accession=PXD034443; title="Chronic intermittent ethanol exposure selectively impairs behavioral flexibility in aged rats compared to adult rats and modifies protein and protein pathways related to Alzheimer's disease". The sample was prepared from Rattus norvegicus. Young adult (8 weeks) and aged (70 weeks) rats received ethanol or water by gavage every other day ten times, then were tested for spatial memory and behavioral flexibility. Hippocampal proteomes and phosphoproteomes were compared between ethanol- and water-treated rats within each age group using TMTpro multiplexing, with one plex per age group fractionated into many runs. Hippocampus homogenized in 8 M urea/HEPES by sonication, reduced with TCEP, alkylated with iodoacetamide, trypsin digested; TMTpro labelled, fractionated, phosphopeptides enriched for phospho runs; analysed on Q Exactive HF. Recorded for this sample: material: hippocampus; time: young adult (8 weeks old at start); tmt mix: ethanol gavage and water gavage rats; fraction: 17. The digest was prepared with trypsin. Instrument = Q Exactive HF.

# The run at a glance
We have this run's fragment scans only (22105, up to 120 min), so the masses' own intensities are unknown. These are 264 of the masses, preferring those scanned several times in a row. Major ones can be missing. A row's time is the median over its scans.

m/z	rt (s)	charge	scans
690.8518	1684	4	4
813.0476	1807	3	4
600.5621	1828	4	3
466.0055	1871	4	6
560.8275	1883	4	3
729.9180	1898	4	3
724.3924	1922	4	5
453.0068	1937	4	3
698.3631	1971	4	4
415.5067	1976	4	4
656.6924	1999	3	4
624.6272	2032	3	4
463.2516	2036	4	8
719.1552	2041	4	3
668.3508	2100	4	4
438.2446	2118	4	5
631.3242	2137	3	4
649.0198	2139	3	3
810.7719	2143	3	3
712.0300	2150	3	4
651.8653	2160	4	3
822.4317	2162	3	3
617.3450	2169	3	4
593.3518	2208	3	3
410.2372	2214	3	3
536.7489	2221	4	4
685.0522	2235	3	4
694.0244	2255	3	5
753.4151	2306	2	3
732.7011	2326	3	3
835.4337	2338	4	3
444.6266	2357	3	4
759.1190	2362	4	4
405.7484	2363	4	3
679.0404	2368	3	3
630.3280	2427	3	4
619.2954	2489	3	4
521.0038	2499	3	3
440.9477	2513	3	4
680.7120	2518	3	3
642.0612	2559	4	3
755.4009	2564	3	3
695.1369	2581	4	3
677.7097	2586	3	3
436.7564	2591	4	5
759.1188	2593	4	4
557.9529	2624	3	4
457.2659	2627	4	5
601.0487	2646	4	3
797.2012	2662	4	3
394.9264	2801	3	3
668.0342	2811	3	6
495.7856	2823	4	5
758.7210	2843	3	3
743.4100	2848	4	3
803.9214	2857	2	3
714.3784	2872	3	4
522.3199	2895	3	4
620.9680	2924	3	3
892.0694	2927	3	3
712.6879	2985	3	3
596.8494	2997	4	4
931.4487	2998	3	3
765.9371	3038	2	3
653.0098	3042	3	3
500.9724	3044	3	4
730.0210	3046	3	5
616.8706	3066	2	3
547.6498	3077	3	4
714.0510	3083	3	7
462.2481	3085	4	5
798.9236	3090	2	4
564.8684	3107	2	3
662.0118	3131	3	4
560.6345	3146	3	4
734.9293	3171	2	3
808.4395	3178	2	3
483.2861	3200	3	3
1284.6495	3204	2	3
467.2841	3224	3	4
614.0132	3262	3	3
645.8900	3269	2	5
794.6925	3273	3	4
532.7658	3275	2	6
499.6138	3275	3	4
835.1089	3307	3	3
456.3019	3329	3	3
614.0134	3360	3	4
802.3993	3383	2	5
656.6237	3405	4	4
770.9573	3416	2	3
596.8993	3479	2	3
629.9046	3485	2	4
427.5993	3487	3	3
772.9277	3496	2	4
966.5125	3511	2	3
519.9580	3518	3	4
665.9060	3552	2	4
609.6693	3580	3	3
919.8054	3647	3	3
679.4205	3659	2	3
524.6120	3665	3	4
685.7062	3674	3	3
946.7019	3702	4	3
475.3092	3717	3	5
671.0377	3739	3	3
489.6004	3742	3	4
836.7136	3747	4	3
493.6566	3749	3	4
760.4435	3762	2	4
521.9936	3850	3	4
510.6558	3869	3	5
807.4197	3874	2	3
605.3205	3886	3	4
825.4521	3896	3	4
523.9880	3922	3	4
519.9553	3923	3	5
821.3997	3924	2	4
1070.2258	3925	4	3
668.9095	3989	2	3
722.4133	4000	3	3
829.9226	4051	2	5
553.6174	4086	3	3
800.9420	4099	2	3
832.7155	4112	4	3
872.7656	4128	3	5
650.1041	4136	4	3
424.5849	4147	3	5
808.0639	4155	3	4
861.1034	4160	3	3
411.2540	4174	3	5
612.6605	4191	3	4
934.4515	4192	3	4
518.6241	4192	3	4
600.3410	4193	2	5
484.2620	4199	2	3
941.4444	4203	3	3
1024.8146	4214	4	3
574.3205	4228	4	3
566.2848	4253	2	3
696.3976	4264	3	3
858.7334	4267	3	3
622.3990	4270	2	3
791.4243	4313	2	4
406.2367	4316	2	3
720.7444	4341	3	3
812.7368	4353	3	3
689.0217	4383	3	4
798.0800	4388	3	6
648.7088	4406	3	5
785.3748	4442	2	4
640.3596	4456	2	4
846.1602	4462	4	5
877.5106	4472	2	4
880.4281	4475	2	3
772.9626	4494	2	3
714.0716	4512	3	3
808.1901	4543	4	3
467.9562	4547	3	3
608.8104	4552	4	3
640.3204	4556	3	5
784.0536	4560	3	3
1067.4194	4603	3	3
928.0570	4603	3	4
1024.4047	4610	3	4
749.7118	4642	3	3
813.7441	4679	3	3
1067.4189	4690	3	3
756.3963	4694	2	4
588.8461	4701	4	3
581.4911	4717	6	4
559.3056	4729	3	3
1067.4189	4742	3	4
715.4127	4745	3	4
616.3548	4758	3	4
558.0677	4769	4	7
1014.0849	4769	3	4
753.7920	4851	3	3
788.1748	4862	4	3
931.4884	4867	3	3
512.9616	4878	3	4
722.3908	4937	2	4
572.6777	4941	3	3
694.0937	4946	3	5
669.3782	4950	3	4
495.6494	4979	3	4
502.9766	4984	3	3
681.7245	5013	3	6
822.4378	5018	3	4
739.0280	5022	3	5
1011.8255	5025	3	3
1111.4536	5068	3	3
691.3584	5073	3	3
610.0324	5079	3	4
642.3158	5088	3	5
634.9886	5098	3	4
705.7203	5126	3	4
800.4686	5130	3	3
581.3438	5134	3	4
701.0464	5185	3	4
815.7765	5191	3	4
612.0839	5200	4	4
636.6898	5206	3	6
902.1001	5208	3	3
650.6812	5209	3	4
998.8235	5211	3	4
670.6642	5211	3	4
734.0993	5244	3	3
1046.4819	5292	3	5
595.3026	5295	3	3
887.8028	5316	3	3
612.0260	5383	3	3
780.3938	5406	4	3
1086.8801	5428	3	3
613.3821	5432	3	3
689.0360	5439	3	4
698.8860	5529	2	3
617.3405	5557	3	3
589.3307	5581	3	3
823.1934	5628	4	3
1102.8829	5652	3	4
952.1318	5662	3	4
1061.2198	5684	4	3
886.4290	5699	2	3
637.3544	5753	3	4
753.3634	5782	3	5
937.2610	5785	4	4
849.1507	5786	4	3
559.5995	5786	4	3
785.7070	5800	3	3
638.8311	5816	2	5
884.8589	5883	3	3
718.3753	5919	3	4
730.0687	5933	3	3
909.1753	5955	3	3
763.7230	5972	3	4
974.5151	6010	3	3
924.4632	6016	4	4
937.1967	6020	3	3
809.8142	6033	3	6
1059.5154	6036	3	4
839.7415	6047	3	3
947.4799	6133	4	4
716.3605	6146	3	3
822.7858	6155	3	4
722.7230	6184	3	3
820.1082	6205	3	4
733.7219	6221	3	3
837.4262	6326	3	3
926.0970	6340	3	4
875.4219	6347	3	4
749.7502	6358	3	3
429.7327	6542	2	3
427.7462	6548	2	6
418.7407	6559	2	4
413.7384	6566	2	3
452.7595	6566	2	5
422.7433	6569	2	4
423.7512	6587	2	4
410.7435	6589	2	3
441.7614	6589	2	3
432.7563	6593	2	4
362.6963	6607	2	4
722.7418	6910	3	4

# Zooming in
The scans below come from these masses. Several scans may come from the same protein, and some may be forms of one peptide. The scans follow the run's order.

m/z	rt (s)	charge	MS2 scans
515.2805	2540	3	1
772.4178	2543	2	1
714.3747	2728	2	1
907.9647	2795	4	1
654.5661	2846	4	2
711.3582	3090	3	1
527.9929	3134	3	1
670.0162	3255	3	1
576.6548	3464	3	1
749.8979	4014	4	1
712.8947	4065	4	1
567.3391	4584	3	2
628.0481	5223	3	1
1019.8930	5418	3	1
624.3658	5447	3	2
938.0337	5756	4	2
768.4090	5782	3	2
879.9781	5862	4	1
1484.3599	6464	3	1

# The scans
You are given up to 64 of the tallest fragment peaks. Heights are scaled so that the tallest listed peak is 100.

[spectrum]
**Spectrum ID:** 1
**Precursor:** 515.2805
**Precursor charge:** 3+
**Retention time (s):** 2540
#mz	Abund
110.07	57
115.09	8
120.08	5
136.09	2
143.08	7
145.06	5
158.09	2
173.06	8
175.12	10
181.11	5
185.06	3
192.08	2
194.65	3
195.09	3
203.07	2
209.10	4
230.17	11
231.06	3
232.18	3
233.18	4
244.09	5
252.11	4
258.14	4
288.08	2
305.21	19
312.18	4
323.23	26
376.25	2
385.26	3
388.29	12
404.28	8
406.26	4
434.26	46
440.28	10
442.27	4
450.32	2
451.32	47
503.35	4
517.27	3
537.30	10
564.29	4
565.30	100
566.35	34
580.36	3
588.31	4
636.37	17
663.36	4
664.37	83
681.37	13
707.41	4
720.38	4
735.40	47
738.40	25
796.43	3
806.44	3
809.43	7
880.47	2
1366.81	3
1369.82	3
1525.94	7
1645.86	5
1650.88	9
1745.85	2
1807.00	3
Annotation:
y1 451.32
y2 566.35
y3 681.37
y4 738.40
y5 809.43
y6 880.47
b1 434.26
b2 565.30
b3 664.37
b4 735.40
b5 806.44
y3-H2O 663.36
y4-H2O 720.38
a1 406.26
a2 537.30
a3 636.37
a4 707.41
int. AA-CO 115.09
int. AA 143.08
int. GD-CO 145.06
int. GD 173.06
int. DN(deam)-CO 203.07
int. DN(deam) 231.06
int. AGD 244.09
int. GDN(deam) 288.08
whole tag 305.21
Proposed sequence: (tmtpro)-EMVAAGDN(deam)K(tmtpro)
Confidence: 99%
Protein: Glutaminase kidney isoform, mitochondrial (Gls, P13264)

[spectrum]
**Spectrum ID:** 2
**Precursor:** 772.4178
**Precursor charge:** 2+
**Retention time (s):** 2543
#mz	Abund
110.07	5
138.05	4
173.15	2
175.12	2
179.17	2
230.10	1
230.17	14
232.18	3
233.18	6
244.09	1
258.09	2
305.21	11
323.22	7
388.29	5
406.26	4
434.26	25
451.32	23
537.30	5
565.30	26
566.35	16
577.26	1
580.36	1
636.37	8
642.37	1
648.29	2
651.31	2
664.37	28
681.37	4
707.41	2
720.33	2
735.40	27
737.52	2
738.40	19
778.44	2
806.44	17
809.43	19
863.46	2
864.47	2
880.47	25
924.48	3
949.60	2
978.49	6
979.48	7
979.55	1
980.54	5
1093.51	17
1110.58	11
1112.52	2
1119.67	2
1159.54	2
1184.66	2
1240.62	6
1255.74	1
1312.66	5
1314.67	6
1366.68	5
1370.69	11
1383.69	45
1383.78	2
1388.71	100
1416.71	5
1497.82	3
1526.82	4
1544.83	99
Same neutral mass as scan 1, at another charge and at about the same time. The peaks in common include that scan's b4, b5, y1, y2, y3, y4, y5 and y6.
Annotation:
y1 451.32
y2 566.35
y3 681.37
y4 738.40
y5 809.43
y6 880.47
y8 1110.58
b1 434.26
b2 565.30
b3 664.37
b4 735.40
b5 806.44
b6 863.46
b7 978.49
b8 1093.51
a1 406.26
a2 537.30
a3 636.37
a4 707.41
a5 778.44
int. AGD 244.09
whole tag 305.21
b6 iso1 864.47
Proposed sequence: (tmtpro)-EMVAAGDN(deam)K(tmtpro)
Confidence: 99%
Protein: Glutaminase kidney isoform, mitochondrial (Gls, P13264)

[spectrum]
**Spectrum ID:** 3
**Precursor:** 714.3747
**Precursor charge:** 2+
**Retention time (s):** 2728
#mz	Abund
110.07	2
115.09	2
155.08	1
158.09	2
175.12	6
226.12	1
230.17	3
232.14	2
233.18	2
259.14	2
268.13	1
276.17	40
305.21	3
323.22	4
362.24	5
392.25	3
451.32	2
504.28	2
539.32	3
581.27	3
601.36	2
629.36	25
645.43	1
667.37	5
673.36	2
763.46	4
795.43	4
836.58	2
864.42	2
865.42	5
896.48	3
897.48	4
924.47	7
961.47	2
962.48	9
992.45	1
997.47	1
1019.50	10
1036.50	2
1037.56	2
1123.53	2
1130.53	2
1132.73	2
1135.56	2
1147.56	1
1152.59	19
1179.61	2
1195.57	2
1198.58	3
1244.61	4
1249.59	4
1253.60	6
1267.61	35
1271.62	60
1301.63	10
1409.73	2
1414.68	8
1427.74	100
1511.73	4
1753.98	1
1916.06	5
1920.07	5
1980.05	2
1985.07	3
Annotation:
y1 175.12
y2 276.17
y4 504.28
y8 1036.50
b1 392.25
b2 539.32
b3 667.37
b4 795.43
b5 924.47
b6 1037.56
b7 1152.59
y1-NH3 158.09
y2-NH3 259.14
b7-NH3 1135.56
a5 896.48
precursor 1427.74
whole tag 305.21
Proposed sequence: (tmtpro)-SFQQELDTR
Confidence: 99%
Protein: Translin-associated protein X (Tsnax, Q9JHB5)

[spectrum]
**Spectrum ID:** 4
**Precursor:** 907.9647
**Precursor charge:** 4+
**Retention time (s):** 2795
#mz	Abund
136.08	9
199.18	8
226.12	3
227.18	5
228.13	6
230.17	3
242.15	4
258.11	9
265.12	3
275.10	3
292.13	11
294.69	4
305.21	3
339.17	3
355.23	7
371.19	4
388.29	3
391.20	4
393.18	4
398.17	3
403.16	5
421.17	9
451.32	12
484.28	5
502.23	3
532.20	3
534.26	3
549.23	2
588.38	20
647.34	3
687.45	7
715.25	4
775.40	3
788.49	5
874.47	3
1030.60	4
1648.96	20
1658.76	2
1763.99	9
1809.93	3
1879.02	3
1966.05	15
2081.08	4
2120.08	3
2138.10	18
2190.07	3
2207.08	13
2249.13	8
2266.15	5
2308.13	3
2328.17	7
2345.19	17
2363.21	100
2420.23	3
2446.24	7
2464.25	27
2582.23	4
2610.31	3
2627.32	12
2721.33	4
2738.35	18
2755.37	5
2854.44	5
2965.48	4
Annotation:
y1 451.32
y2 588.38
y2++ 294.69
y3 687.45
y4 788.49
y6 1030.60
y9 1648.96
y10 1763.99
y11 1879.02
y12 1966.05
y13 2081.08
y14 2138.10
y15 2266.15
y16 2363.21
y17 2464.25
y18 2627.32
y19 2755.37
y20 2854.44
b2 227.18
b3 355.23
b4 484.28
b5 647.34
b6 775.40
b7 874.47
y14-H2O 2120.08
y15-NH3 2249.13
y16-H2O 2345.19
y17-H2O 2446.24
y18-NH3 2610.31
y19-NH3 2738.35
y21-NH3 2965.48
b20-NH3 2582.23
a2 199.18
int. PQ 226.12
int. QV 228.13
int. LQ 242.15
int. QE 258.11
int. YT 265.12
int. YQ 292.13
int. LQE 371.19
int. YQV 391.20
int. QYT 393.18
int. PQGD 398.17
int. QEY-H2O 403.16
int. QEY 421.17
int. LQEY 534.26
int. QEYQ 549.23
imm. Y 136.08
whole tag 305.21
Proposed sequence: ILQEYQVQYTPQGDSDDGK(tmtpro)ENQTVHK(tmtpro)
Confidence: 99%
Protein: Glutaminase kidney isoform, mitochondrial (Gls, P13264)

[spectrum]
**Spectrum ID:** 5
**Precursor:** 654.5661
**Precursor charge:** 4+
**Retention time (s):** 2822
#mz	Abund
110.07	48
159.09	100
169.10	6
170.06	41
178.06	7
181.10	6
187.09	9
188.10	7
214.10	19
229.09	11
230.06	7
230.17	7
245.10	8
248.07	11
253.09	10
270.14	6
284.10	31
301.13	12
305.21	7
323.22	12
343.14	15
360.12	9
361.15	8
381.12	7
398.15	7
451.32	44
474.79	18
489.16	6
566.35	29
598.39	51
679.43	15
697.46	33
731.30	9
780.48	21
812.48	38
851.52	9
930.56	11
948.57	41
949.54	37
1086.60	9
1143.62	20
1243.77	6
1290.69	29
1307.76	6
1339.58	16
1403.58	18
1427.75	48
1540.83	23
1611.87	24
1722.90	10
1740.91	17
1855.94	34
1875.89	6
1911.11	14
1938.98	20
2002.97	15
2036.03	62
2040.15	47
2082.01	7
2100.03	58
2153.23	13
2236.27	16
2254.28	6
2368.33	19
Annotation:
y1 451.32
y2 598.39
y3 697.46
y4 812.48
y5 949.54
y6 1086.60
y7 1143.62
y8 1290.69
y9 1427.75
y10 1540.83
y11 1611.87
y12 1740.91
y13 1855.94
y14 2002.97
y15 2100.03
b2 301.13
y12-H2O 1722.90
y14-CH4SO 1938.98
y15-CH4SO 2036.03
y15-H2O 2082.01
b2-NH3 284.10
b3-NH3 398.15
int. NN 229.09
int. PM(ox) 245.10
int. HD 253.09
int. PM(ox)D 360.12
int. PM(ox)DE 489.16
imm. H 110.07
imm. W 159.09
whole tag 305.21
Proposed sequence: WNNTPM(ox)DEALHFGHHDVFK(tmtpro)
Confidence: 90%
Alternatives: WNNTP(ox)MDEALHFGHHDVFK(tmtpro) 10%
Protein: Glutaminase kidney isoform, mitochondrial (Gls, P13264)

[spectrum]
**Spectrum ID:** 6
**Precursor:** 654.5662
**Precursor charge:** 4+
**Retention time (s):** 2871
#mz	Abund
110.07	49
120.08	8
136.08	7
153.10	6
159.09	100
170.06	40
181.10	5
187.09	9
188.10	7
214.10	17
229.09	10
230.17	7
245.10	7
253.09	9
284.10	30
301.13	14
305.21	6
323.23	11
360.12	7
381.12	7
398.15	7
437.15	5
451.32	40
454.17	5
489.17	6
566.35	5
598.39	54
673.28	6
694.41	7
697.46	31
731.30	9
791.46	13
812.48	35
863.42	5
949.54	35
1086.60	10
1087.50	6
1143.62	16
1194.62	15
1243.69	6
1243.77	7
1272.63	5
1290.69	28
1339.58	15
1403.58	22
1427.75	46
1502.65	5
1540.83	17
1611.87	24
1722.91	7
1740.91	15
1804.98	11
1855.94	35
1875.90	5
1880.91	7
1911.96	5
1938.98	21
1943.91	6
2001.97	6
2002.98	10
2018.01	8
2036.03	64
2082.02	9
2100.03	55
The same precursor as scan 5. The peaks in common include that scan's y8, y9, y10, y11, y12, y13, y14 and y15.
Annotation:
y1 451.32
y2 598.39
y3 697.46
y4 812.48
y5 949.54
y6 1086.60
y7 1143.62
y8 1290.69
y9 1427.75
y10 1540.83
y11 1611.87
y12 1740.91
y13 1855.94
y14 2002.98
y15 2100.03
b2 301.13
y12-H2O 1722.91
y14-CH4SO 1938.98
y15-CH4SO 2036.03
y15-H2O 2082.02
b2-NH3 284.10
b3-NH3 398.15
int. NN 229.09
int. PM(ox) 245.10
int. HD 253.09
int. PM(ox)D 360.12
int. PM(ox)DE 489.17
int. PM(ox)DEAL 673.28
imm. H 110.07
imm. F 120.08
imm. W 159.09
whole tag 305.21
Proposed sequence: WNNTPM(ox)DEALHFGHHDVFK(tmtpro)
Confidence: 90%
Alternatives: WNNTP(ox)MDEALHFGHHDVFK(tmtpro) 10%
Protein: Glutaminase kidney isoform, mitochondrial (Gls, P13264)

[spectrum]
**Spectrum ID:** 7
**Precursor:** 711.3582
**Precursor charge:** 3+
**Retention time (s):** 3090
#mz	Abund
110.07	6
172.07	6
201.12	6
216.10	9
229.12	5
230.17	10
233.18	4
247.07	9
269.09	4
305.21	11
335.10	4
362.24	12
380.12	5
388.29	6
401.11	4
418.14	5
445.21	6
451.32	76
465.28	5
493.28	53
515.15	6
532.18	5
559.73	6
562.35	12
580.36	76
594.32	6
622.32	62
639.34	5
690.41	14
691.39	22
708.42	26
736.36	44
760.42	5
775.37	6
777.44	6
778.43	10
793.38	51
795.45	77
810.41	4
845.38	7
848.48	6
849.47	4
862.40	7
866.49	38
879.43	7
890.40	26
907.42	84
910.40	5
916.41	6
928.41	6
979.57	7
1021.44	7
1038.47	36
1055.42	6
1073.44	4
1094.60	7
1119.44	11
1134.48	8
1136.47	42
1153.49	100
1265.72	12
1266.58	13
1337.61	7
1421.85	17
Annotation:
y1 451.32
y2 580.36
y3 708.42
y4 795.45
y5 866.49
y6 979.57
y7 1094.60
b1 362.24
b2 493.28
b3 622.32
b4 736.36
b5 793.38
b6 907.42
b7 1038.47
b8 1153.49
b9 1266.58
b10 1337.61
y2-H2O 562.35
y3-H2O 690.41
y3-NH3 691.39
y4-H2O 777.44
y4-NH3 778.43
y5-H2O 848.48
y5-NH3 849.47
b5-H2O 775.37
b6-NH3 890.40
b7-NH3 1021.44
b8-NH3 1136.47
a2 465.28
a3 594.32
a6 879.43
int. NG 172.07
int. DL-CO 201.12
int. SQ 216.10
int. DL 229.12
int. MD 247.07
int. GNMD 418.14
whole tag 305.21
Proposed sequence: (tmtpro)-GMENGNMDLASQEK(tmtpro)
Confidence: 99%
Protein: Oxysterol-binding protein (Osbpl2, A6KMB6)

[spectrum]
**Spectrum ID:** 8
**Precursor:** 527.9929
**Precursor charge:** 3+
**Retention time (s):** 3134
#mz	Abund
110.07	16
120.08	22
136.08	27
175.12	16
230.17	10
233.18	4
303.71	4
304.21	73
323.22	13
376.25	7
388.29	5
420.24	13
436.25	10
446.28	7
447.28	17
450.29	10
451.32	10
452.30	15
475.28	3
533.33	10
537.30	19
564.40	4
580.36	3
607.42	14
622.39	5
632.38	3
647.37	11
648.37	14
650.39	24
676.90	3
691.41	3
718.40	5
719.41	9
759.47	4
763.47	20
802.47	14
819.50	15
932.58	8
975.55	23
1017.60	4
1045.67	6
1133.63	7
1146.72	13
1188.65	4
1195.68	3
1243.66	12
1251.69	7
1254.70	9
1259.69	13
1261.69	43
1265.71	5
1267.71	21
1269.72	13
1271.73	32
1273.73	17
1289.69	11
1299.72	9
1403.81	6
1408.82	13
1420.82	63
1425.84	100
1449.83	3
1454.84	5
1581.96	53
Annotation:
y1 175.12
y2 607.42
y2++ 304.21
y4 819.50
y5 932.58
y6 1045.67
y7 1146.72
b1 436.25
b2 537.30
b3 650.39
b4 763.47
b6 975.55
y4-NH3 802.47
b3-H2O 632.38
a3 622.39
precursor 1581.96
Proposed sequence: (tmtpro)-MTILPDK(tmtpro)R
Confidence: 99%
Protein: Synaptotagmin-11 (Syt11, O08835)

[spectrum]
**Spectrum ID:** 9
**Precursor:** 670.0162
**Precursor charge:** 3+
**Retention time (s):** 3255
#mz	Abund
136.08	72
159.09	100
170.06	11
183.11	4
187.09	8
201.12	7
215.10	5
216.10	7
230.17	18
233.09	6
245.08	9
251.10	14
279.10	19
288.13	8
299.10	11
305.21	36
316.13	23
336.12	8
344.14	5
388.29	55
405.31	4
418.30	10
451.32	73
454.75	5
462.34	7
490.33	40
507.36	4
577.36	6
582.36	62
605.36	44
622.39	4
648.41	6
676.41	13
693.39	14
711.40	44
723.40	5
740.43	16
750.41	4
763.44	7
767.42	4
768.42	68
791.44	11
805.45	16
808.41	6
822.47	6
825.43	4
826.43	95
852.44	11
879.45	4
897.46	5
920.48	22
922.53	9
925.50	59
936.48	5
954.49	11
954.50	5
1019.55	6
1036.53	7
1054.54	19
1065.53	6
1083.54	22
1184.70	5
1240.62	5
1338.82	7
Annotation:
y1 451.32
y2 582.36
y3 711.40
y4 826.43
y5 925.50
y6 1054.54
y7 1240.62
b2 279.10
b3 336.12
b4 768.42
b5 954.50
b6 1083.54
y3-H2O 693.39
y4-H2O 808.41
y6-H2O 1036.53
b4-H2O 750.41
b5-H2O 936.48
b6-H2O 1065.53
a2 251.10
a4 740.43
int. VD 215.10
int. DE 245.08
int. WE-CO 288.13
int. WE 316.13
int. EVD 344.14
int. GK(tmtpro)-CO 462.34
int. GK(tmtpro) 490.33
int. DGK(tmtpro) 605.36
int. GK(tmtpro)W 676.41
int. DGK(tmtpro)W 791.44
int. GK(tmtpro)WE 805.45
imm. Y 136.08
imm. W 159.09
whole tag 305.21
Proposed sequence: YDGK(tmtpro)WEVDEMK(tmtpro)
Confidence: 99%
Protein: Calnexin (Canx, P35565)

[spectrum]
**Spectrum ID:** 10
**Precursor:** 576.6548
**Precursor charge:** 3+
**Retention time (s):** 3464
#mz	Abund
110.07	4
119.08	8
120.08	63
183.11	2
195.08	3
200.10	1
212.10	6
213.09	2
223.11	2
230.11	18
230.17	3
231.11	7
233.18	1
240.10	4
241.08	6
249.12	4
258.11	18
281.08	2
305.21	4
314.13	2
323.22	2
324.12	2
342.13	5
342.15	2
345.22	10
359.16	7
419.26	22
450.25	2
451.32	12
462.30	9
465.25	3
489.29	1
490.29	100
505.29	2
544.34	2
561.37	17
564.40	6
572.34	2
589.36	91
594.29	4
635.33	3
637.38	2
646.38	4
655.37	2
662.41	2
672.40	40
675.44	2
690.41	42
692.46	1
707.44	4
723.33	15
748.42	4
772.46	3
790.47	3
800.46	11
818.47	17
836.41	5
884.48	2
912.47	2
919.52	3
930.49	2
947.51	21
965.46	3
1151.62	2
Annotation:
y1 451.32
y2 564.40
y3 692.46
b1 465.25
b2 594.29
b3 723.33
b4 836.41
b5 965.46
y3-NH3 675.44
whole tag 305.21
Proposed sequence: (tmtpro)-C(cam)EELEAQLK(tmtpro)
Confidence: 90%
Protein: Coiled-coil domain containing 92 (Ccdc92, A0ABK0LGU1)

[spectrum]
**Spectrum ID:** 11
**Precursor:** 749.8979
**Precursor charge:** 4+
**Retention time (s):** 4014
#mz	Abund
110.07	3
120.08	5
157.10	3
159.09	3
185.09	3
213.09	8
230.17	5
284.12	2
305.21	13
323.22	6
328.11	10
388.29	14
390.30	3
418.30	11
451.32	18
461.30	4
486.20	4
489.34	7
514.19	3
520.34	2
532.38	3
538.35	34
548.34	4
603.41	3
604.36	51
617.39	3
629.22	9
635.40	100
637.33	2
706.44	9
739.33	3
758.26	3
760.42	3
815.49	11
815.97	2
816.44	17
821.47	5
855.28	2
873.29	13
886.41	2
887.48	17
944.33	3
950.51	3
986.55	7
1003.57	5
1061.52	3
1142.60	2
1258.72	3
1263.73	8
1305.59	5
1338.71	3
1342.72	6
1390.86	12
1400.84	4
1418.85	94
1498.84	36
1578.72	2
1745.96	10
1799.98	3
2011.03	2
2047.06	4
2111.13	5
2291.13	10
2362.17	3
Annotation:
y1 451.32
y2 538.35
y3 635.40
y4 706.44
y5 821.47
y6 950.51
y11 1578.72
y12 2011.03
b1 418.30
b2 489.34
b3 604.36
b5 816.44
b6 887.48
b7 986.55
b8 1418.85
b10++ 815.97
b11 1745.96
b13 2047.06
b15 2291.13
b16 2362.17
y2-H2O 520.34
y3-H2O 617.39
b8-H2O 1400.84
a1 390.30
a8 1390.86
int. PS-CO 157.10
int. PS 185.09
int. DP 213.09
int. ADP 284.12
int. DPD 328.11
int. PDDW 514.19
int. VK(tmtpro) 532.38
int. AVK(tmtpro) 603.41
int. PDDWD 629.22
int. PDDWDE 758.26
int. K(tmtpro)PDD 760.42
int. PDAVK(tmtpro) 815.49
imm. W 159.09
whole tag 305.21
Proposed sequence: (tmtpro)-IADPDAVK(tmtpro)PDDWDEDAPSK(tmtpro)
Confidence: 99%
Protein: Calnexin (Canx, P35565)

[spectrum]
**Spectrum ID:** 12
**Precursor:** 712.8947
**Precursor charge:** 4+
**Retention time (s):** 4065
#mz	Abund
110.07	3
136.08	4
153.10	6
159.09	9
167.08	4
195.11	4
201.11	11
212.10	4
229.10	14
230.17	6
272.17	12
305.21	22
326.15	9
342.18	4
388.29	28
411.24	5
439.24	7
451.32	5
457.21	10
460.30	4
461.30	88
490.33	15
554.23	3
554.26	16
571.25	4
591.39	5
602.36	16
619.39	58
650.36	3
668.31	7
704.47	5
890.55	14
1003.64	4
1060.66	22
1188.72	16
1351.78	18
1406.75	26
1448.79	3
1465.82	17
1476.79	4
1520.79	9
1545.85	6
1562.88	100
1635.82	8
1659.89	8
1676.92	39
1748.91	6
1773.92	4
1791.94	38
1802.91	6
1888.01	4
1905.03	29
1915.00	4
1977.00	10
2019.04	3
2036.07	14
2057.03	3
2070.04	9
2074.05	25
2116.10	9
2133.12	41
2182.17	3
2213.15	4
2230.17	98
Annotation:
y2 272.17
y3 704.47
y4 890.55
y5 1003.64
y6 1060.66
y7 1188.72
y8 1351.78
y9 1465.82
y10 1562.88
y11 1676.92
y12 1791.94
y13 1905.03
y14 2036.07
y15 2133.12
y16 2230.17
b2 619.39
y9-NH3 1448.79
y10-NH3 1545.85
y11-NH3 1659.89
y13-NH3 1888.01
y14-NH3 2019.04
y15-NH3 2116.10
y16-NH3 2213.15
b2-NH3 602.36
a2 591.39
int. PP 195.11
int. PM-CO 201.11
int. NP 212.10
int. PM 229.10
int. PPM 326.15
int. PMI 342.18
int. PPMI 439.24
int. PMID 457.21
int. PPMID 554.26
int. PMIDN 571.25
int. PPMIDN 668.31
imm. Y 136.08
imm. W 159.09
whole tag 305.21
Proposed sequence: WK(tmtpro)PPMIDNPNYQGIWK(tmtpro)PR
Confidence: 99%
Protein: Calnexin (Canx, P35565)

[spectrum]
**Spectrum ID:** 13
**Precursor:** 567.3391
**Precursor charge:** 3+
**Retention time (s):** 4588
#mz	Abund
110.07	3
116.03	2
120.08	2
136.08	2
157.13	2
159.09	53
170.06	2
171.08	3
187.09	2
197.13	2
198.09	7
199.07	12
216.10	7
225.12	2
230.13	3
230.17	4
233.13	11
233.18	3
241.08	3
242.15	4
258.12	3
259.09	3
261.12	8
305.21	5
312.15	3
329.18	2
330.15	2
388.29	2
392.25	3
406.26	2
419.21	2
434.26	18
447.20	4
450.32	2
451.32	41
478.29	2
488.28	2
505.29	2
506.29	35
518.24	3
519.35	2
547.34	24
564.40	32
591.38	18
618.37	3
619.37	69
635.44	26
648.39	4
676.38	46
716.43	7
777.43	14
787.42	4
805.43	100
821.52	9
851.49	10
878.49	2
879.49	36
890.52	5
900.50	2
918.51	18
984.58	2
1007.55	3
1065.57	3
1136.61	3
Annotation:
y1 451.32
y2 564.40
y3 635.44
y4 821.52
y5 984.58
b1 392.25
b2 506.29
b3 619.37
b4 716.43
b5 879.49
b6 1065.57
b7 1136.61
b2-H2O 488.28
a2 478.29
a3 591.38
a5 851.49
int. WA-CO 230.13
int. PY-CO 233.13
int. WA 258.12
int. PY 261.12
int. PYW 447.20
int. PYWA 518.24
imm. Y 136.08
imm. W 159.09
whole tag 305.21
Proposed sequence: (tmtpro)-SNIPYWAIK(tmtpro)
Confidence: 99%
Protein: Cathepsin F (Ctsf, Q499S6)

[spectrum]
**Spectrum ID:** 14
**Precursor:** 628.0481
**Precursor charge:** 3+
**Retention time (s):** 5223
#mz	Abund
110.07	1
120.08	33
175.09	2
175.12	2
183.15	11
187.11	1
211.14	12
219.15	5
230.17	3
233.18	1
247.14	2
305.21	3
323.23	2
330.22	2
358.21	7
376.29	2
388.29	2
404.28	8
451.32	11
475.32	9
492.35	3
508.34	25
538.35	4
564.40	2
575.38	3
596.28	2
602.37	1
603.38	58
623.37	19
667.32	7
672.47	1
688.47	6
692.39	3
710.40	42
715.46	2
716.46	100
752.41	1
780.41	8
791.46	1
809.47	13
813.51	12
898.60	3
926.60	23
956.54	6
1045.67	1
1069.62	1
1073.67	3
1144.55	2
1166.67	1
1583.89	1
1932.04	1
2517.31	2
Annotation:
y1 451.32
y2 508.34
y3 623.37
y4 710.40
y5 809.47
y6 956.54
y7 1069.62
y8 1166.67
b1 404.28
b2 475.32
b3 603.38
b4 716.46
b5 813.51
b6 926.60
b7 1073.67
y4-H2O 692.39
y5-H2O 791.46
a1 376.29
a3 575.38
a4 688.47
a6 898.60
a7 1045.67
int. LP-CO 183.15
int. VS 187.11
int. LP 211.14
int. FV-CO 219.15
int. FV 247.14
int. PLF 358.21
imm. F 120.08
whole tag 305.21
Proposed sequence: (tmtpro)-VAQLPLFVSDGK(tmtpro)
Confidence: 99%
Protein: Neuronal pentraxin-2 (Nptx2, P97738)

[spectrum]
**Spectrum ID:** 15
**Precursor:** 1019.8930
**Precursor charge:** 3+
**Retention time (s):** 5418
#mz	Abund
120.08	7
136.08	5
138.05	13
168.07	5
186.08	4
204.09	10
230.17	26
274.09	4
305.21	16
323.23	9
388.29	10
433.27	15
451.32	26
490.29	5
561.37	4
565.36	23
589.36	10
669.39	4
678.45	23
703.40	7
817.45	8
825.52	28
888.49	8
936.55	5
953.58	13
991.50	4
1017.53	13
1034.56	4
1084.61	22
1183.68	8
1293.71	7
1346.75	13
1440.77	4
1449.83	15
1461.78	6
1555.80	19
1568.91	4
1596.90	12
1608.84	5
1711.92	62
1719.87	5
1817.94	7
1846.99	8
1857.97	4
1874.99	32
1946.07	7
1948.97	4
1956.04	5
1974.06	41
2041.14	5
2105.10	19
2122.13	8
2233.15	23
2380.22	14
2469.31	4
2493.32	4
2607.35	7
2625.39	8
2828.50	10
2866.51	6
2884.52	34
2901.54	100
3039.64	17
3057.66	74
Annotation:
y1 451.32
y2 565.36
y3 678.45
y4 825.52
y5 953.58
y6 1084.61
y7 1183.68
y8 1346.75
y9 1461.78
y10 1608.84
y11 2041.14
y15 2469.31
y17 2625.39
b1 433.27
b2 490.29
b3 589.36
b4 703.40
b5 817.45
b6 888.49
b7 1017.53
b8 1449.83
b9 1596.90
b10 1711.92
b11 1874.99
b12 1974.06
b13 2105.10
b14 2233.15
b15 2380.22
b16 2493.32
b17 2607.35
y5-NH3 936.55
b11-NH3 1857.97
b12-H2O 1956.04
a3 561.37
a9 1568.91
a11 1846.99
a12 1946.07
precursor 3057.66
imm. F 120.08
imm. Y 136.08
whole tag 305.21
Proposed sequence: (tmtpro)-QGVNNAEK(tmtpro)FDYVMQFLNK(tmtpro)
Confidence: 99%
Protein: Glutaminase kidney isoform, mitochondrial (Gls, P13264)

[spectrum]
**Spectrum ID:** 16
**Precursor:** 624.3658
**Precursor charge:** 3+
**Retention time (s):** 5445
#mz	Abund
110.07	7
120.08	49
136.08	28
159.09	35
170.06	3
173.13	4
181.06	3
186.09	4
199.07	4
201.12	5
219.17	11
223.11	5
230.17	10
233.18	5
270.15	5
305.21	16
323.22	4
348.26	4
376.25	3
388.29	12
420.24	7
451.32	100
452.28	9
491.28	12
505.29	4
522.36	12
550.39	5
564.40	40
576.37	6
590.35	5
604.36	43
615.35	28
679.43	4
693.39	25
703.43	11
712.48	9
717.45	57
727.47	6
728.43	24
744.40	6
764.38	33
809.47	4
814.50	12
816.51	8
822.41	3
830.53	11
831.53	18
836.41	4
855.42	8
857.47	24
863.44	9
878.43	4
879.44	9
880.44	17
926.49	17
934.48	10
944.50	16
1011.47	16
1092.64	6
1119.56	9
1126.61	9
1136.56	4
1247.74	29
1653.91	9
Annotation:
y1 451.32
y2 564.40
y3 727.47
y4 814.50
b1 452.28
b2 615.35
b3 728.43
b4 857.47
b5 944.50
b5-H2O 926.49
b7-H2O 1126.61
imm. F 120.08
imm. Y 136.08
whole tag 305.21
Proposed sequence: (tmtpro)-FYIESISYLK(tmtpro)
Confidence: 99%
Protein: FERM domain containing 4A (Frmd4a, A0A8I6AR03)

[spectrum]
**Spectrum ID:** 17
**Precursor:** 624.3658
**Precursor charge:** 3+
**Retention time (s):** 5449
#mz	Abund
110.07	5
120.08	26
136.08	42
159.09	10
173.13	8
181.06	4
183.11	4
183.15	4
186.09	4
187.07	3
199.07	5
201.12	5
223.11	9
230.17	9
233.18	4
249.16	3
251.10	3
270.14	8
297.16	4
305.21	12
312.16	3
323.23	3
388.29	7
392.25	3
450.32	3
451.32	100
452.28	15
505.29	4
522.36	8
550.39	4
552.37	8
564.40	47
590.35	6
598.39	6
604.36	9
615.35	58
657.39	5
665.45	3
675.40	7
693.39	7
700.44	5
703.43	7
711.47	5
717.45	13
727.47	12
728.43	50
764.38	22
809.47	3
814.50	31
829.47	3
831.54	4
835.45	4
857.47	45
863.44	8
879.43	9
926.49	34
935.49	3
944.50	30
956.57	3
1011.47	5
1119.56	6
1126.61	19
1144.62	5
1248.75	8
Same precursor as scan 16 and at about the same time. The peaks in common include that scan's b2, b3, b4, b5, y1, y2, y3 and y4.
Annotation:
y1 451.32
y2 564.40
y3 727.47
y4 814.50
b1 452.28
b2 615.35
b3 728.43
b4 857.47
b5 944.50
b7 1144.62
b5-H2O 926.49
b7-H2O 1126.61
a3 700.44
int. SI-CO 173.13
int. SI-H2O 183.11
int. SI 201.12
int. SY-CO 223.11
int. SY 251.10
imm. F 120.08
imm. Y 136.08
whole tag 305.21
Proposed sequence: (tmtpro)-FYIESISYLK(tmtpro)
Confidence: 99%
Protein: FERM domain containing 4A (Frmd4a, A0A8I6AR03)

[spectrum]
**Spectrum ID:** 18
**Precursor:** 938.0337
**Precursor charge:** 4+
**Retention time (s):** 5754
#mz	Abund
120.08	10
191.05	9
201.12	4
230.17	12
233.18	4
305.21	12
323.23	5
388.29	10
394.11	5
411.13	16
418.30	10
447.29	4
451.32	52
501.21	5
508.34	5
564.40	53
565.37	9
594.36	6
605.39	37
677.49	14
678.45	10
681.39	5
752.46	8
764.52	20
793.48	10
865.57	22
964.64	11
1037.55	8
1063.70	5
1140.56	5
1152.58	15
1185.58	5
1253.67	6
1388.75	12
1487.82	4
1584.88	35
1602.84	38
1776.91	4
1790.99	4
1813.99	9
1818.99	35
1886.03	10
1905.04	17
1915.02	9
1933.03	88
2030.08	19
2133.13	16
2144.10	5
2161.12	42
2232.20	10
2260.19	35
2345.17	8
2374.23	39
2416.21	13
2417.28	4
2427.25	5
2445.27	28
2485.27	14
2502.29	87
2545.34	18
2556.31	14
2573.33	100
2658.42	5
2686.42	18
Annotation:
y1 451.32
y2 564.40
y3 677.49
y4 764.52
y5 865.57
y6 964.64
y7 1063.70
b1 418.30
b2 565.37
b3 678.45
b4 793.48
b6 1037.55
b7 1152.58
b8 1584.88
b10 1818.99
b11 1933.03
b12 2030.08
b13 2161.12
b14 2260.19
b15 2374.23
b16 2445.27
b17 2502.29
b18 2573.33
b19 2686.42
b11-H2O 1915.02
b13-NH3 2144.10
b16-H2O 2427.25
b17-NH3 2485.27
b18-NH3 2556.31
a10 1790.99
a11 1905.04
a13 2133.13
a14 2232.20
a16 2417.28
a18 2545.34
a19 2658.42
int. VT 201.12
imm. F 120.08
whole tag 305.21
Proposed sequence: (tmtpro)-LFLN(deam)EDDK(tmtpro)PHNPMVNAGAIVVTSLIK(tmtpro)
Confidence: 99%
Protein: Glutaminase kidney isoform, mitochondrial (Gls, P13264)

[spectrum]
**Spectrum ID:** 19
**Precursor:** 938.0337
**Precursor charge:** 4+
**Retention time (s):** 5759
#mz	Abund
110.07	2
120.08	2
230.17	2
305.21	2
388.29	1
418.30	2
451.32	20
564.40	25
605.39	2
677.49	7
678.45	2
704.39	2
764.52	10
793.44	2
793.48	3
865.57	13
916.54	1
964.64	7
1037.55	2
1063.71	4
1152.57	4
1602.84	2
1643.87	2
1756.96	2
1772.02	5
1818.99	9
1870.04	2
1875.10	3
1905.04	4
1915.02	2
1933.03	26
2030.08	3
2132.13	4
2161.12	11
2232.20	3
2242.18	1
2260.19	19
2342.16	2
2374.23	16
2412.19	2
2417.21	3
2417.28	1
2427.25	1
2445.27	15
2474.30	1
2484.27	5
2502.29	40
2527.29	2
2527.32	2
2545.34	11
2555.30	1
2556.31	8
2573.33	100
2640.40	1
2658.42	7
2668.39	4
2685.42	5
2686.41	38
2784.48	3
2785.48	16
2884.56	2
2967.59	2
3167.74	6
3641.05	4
Same precursor as scan 18 and at about the same time. Shared peaks include scan 18's b19, y1, y2, y3, y4, y5, y6 and y7.
Annotation:
y1 451.32
y2 564.40
y3 677.49
y4 764.52
y5 865.57
y6 964.64
y7 1063.71
b1 418.30
b3 678.45
b4 793.48
b6 1037.55
b7 1152.57
b10 1818.99
b11 1933.03
b12 2030.08
b13 2161.12
b14 2260.19
b15 2374.23
b16 2445.27
b17 2502.29
b18 2573.33
b19 2686.41
b20 2785.48
b21 2884.56
b11-H2O 1915.02
b14-H2O 2242.18
b16-H2O 2427.25
b17-H2O 2484.27
b18-H2O 2555.30
b18-NH3 2556.31
b19-H2O 2668.39
b22-H2O 2967.59
a11 1905.04
a14 2232.20
a16 2417.28
a17 2474.30
a18 2545.34
a19 2658.42
imm. H 110.07
imm. F 120.08
whole tag 305.21
Proposed sequence: (tmtpro)-LFLN(deam)EDDK(tmtpro)PHNPMVNAGAIVVTSLIK(tmtpro)
Confidence: 99%
Protein: Glutaminase kidney isoform, mitochondrial (Gls, P13264)

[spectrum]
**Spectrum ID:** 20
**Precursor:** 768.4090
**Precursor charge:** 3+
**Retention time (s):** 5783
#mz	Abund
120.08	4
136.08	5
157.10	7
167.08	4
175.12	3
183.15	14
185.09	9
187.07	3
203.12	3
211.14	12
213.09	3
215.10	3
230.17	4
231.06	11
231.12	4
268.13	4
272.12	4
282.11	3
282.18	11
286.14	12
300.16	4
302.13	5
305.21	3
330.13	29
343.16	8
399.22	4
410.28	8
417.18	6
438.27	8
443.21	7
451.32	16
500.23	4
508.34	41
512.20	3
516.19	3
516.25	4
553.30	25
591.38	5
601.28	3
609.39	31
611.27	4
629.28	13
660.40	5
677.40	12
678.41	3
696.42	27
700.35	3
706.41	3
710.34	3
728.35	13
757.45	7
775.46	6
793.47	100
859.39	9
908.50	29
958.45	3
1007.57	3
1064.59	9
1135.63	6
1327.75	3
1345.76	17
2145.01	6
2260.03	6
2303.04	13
Annotation:
y1 451.32
y2 508.34
y3 609.39
y4 696.42
y5 793.47
y6 908.50
y7 1007.57
y8 1064.59
y9 1135.63
y11 1345.76
b2 231.06
b3 330.13
b4 443.21
b5 500.23
b6 629.28
b7 728.35
b8 859.39
b9 958.45
y3-H2O 591.38
y4-H2O 678.41
y5-H2O 775.46
y11-H2O 1327.75
b6-H2O 611.27
b7-H2O 710.34
a3 302.13
a6 601.28
a7 700.35
int. GV 157.10
int. PS-H2O 167.08
int. PL-CO 183.15
int. PS 185.09
int. GE 187.07
int. VM-CO 203.12
int. PL 211.14
int. DP 213.09
int. DV 215.10
int. VM 231.12
int. GEV-H2O 268.13
int. GVD 272.12
int. PLA 282.18
int. GEV 286.14
int. IGE 300.16
int. AGVD 343.16
int. VIGE 399.22
int. GEVM 417.18
int. PLAGV 438.27
int. PLAGVD 553.30
whole tag 305.21
Proposed sequence: DDVIGEVMVPLAGVDPSTGK(tmtpro)
Confidence: 99%
Protein: Synaptotagmin-11 (Syt11, O08835)

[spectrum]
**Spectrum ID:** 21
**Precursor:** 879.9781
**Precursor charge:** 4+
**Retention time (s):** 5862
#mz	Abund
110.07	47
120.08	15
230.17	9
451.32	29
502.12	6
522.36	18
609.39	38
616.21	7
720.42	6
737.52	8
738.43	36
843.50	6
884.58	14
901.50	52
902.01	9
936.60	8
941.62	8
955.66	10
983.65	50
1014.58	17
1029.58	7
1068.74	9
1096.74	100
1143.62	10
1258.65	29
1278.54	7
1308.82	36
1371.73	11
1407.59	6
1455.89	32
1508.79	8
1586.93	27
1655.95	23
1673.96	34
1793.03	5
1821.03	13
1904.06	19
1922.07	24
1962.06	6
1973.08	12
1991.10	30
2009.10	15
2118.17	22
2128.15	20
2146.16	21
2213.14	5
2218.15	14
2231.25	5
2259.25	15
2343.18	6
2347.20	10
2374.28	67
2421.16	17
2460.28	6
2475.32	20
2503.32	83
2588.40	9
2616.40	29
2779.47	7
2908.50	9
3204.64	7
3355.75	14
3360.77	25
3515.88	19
Annotation:
y1 451.32
y2 522.36
y3 609.39
y4 738.43
y5 901.50
y6 1014.58
y7 1143.62
y8 1258.65
y9 1371.73
y10 1508.79
y18 2421.16
b1 737.52
b2 884.58
b3 983.65
b4 1096.74
b6 1308.82
b7 1455.89
b8 1586.93
b9 1673.96
b10 1821.03
b11 1922.07
b12 2009.10
b13 2146.16
b14 2259.25
b15 2374.28
b16 2503.32
b17 2616.40
b18 2779.47
b19 2908.50
y4-H2O 720.42
b9-H2O 1655.95
b10-H2O++ 902.01
b11-H2O 1904.06
b12-H2O 1991.10
b13-H2O 2128.15
a3 955.66
a4 1068.74
a10 1793.03
a13 2118.17
a14 2231.25
a16 2475.32
a17 2588.40
imm. H 110.07
imm. F 120.08
Proposed sequence: (tmtpro)-K(tmtpro)FVIPDFMSFTSHIDELYESAK(tmtpro)
Confidence: 99%
Protein: Glutaminase kidney isoform, mitochondrial (Gls, P13264)

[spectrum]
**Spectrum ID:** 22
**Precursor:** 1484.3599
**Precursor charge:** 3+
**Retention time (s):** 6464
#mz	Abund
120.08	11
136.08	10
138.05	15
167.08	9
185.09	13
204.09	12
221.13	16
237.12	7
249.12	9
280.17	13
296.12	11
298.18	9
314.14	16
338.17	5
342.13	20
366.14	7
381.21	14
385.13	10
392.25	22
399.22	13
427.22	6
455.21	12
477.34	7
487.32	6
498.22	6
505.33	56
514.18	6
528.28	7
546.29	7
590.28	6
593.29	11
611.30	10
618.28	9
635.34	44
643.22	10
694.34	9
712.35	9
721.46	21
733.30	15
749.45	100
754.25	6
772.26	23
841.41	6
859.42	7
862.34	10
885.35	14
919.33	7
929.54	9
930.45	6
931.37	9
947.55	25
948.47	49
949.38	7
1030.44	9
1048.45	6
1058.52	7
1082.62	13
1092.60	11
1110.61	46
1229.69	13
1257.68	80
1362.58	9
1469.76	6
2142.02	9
Annotation:
y2 237.12
y3 338.17
y6 635.34
y9 948.47
b1 392.25
b2 505.33
b4 749.45
b6 947.55
b7 1110.61
b8 1257.68
b10 1469.76
b16 2142.02
y9-H2O 930.45
y10-H2O 1058.52
b2-H2O 487.32
b6-H2O 929.54
b7-H2O 1092.60
a2 477.34
a4 721.46
a7 1082.62
a8 1229.69
int. PS-H2O 167.08
int. PS 185.09
int. TF-CO 221.13
int. TF 249.12
int. PSI-H2O 280.17
int. PSI 298.18
int. PED 342.13
int. PDGD 385.13
int. PSIT 399.22
int. EPSI 427.22
int. LPED 455.21
int. PSEPS 498.22
int. PDGDE 514.18
int. PSITF 546.29
int. PSEPSI 611.30
int. PEDLY 618.28
int. PDGDEE 643.22
int. PEDLYD 733.30
imm. F 120.08
imm. Y 136.08
Proposed sequence: (tmtpro)-SLPFPTYFPDGDEEELPEDLYDESVWQPSEPSITFA
Confidence: 90%
Protein: Large ribosomal subunit protein uL3m (Mrpl3, A6I2M4)

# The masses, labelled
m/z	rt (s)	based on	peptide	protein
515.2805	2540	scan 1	(tmtpro)-EMVAAGDN(deam)K(tmtpro)	Gls
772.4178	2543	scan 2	(tmtpro)-EMVAAGDN(deam)K(tmtpro)	Gls
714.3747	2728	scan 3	(tmtpro)-SFQQELDTR	Tsnax
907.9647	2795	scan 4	ILQEYQVQYTPQGDSDDGK(tmtpro)ENQTVHK(tmtpro)	Gls
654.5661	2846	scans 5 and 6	WNNTPM(ox)DEALHFGHHDVFK(tmtpro) (site uncertain)	Gls
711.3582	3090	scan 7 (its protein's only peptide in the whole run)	(tmtpro)-GMENGNMDLASQEK(tmtpro)	Osbpl2 (rests on one peptide)
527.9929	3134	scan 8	(tmtpro)-MTILPDK(tmtpro)R	Syt11
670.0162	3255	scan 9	YDGK(tmtpro)WEVDEMK(tmtpro)	Canx
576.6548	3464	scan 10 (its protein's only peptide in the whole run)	(tmtpro)-C(cam)EELEAQLK(tmtpro)	Ccdc92 (rests on one peptide)
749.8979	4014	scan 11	(tmtpro)-IADPDAVK(tmtpro)PDDWDEDAPSK(tmtpro)	Canx
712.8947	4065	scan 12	WK(tmtpro)PPMIDNPNYQGIWK(tmtpro)PR	Canx
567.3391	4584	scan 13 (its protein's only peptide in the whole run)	(tmtpro)-SNIPYWAIK(tmtpro)	Ctsf (rests on one peptide)
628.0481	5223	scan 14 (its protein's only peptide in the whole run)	(tmtpro)-VAQLPLFVSDGK(tmtpro)	Nptx2 (rests on one peptide)
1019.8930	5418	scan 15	(tmtpro)-QGVNNAEK(tmtpro)FDYVMQFLNK(tmtpro)	Gls
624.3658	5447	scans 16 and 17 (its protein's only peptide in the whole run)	(tmtpro)-FYIESISYLK(tmtpro)	Frmd4a (rests on one peptide)
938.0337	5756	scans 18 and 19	(tmtpro)-LFLN(deam)EDDK(tmtpro)PHNPMVNAGAIVVTSLIK(tmtpro)	Gls
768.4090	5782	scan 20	DDVIGEVMVPLAGVDPSTGK(tmtpro)	Syt11
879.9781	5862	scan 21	(tmtpro)-K(tmtpro)FVIPDFMSFTSHIDELYESAK(tmtpro)	Gls
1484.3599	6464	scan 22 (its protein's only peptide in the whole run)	(tmtpro)-SLPFPTYFPDGDEEELPEDLYDESVWQPSEPSITFA	Mrpl3 (rests on one peptide)

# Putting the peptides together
- Scans 1, 2, 4, 5, 6, 15, 18, 19 and 21: 6 peptides of Glutaminase kidney isoform, mitochondrial (Gls, P13264). These scans cover residues 127-135, 223-244, 326-369 and 624-668 of its 674 residues.
- Scans 8 and 20: 2 peptides of Synaptotagmin-11 (Syt11, O08835). These scans cover residues 199-206 and 254-273 of its 430 residues.
- Scans 9, 11 and 12: 3 peptides of Calnexin (Canx, P35565). These scans cover residues 101-111, 294-312 and 384-401 of its 591 residues.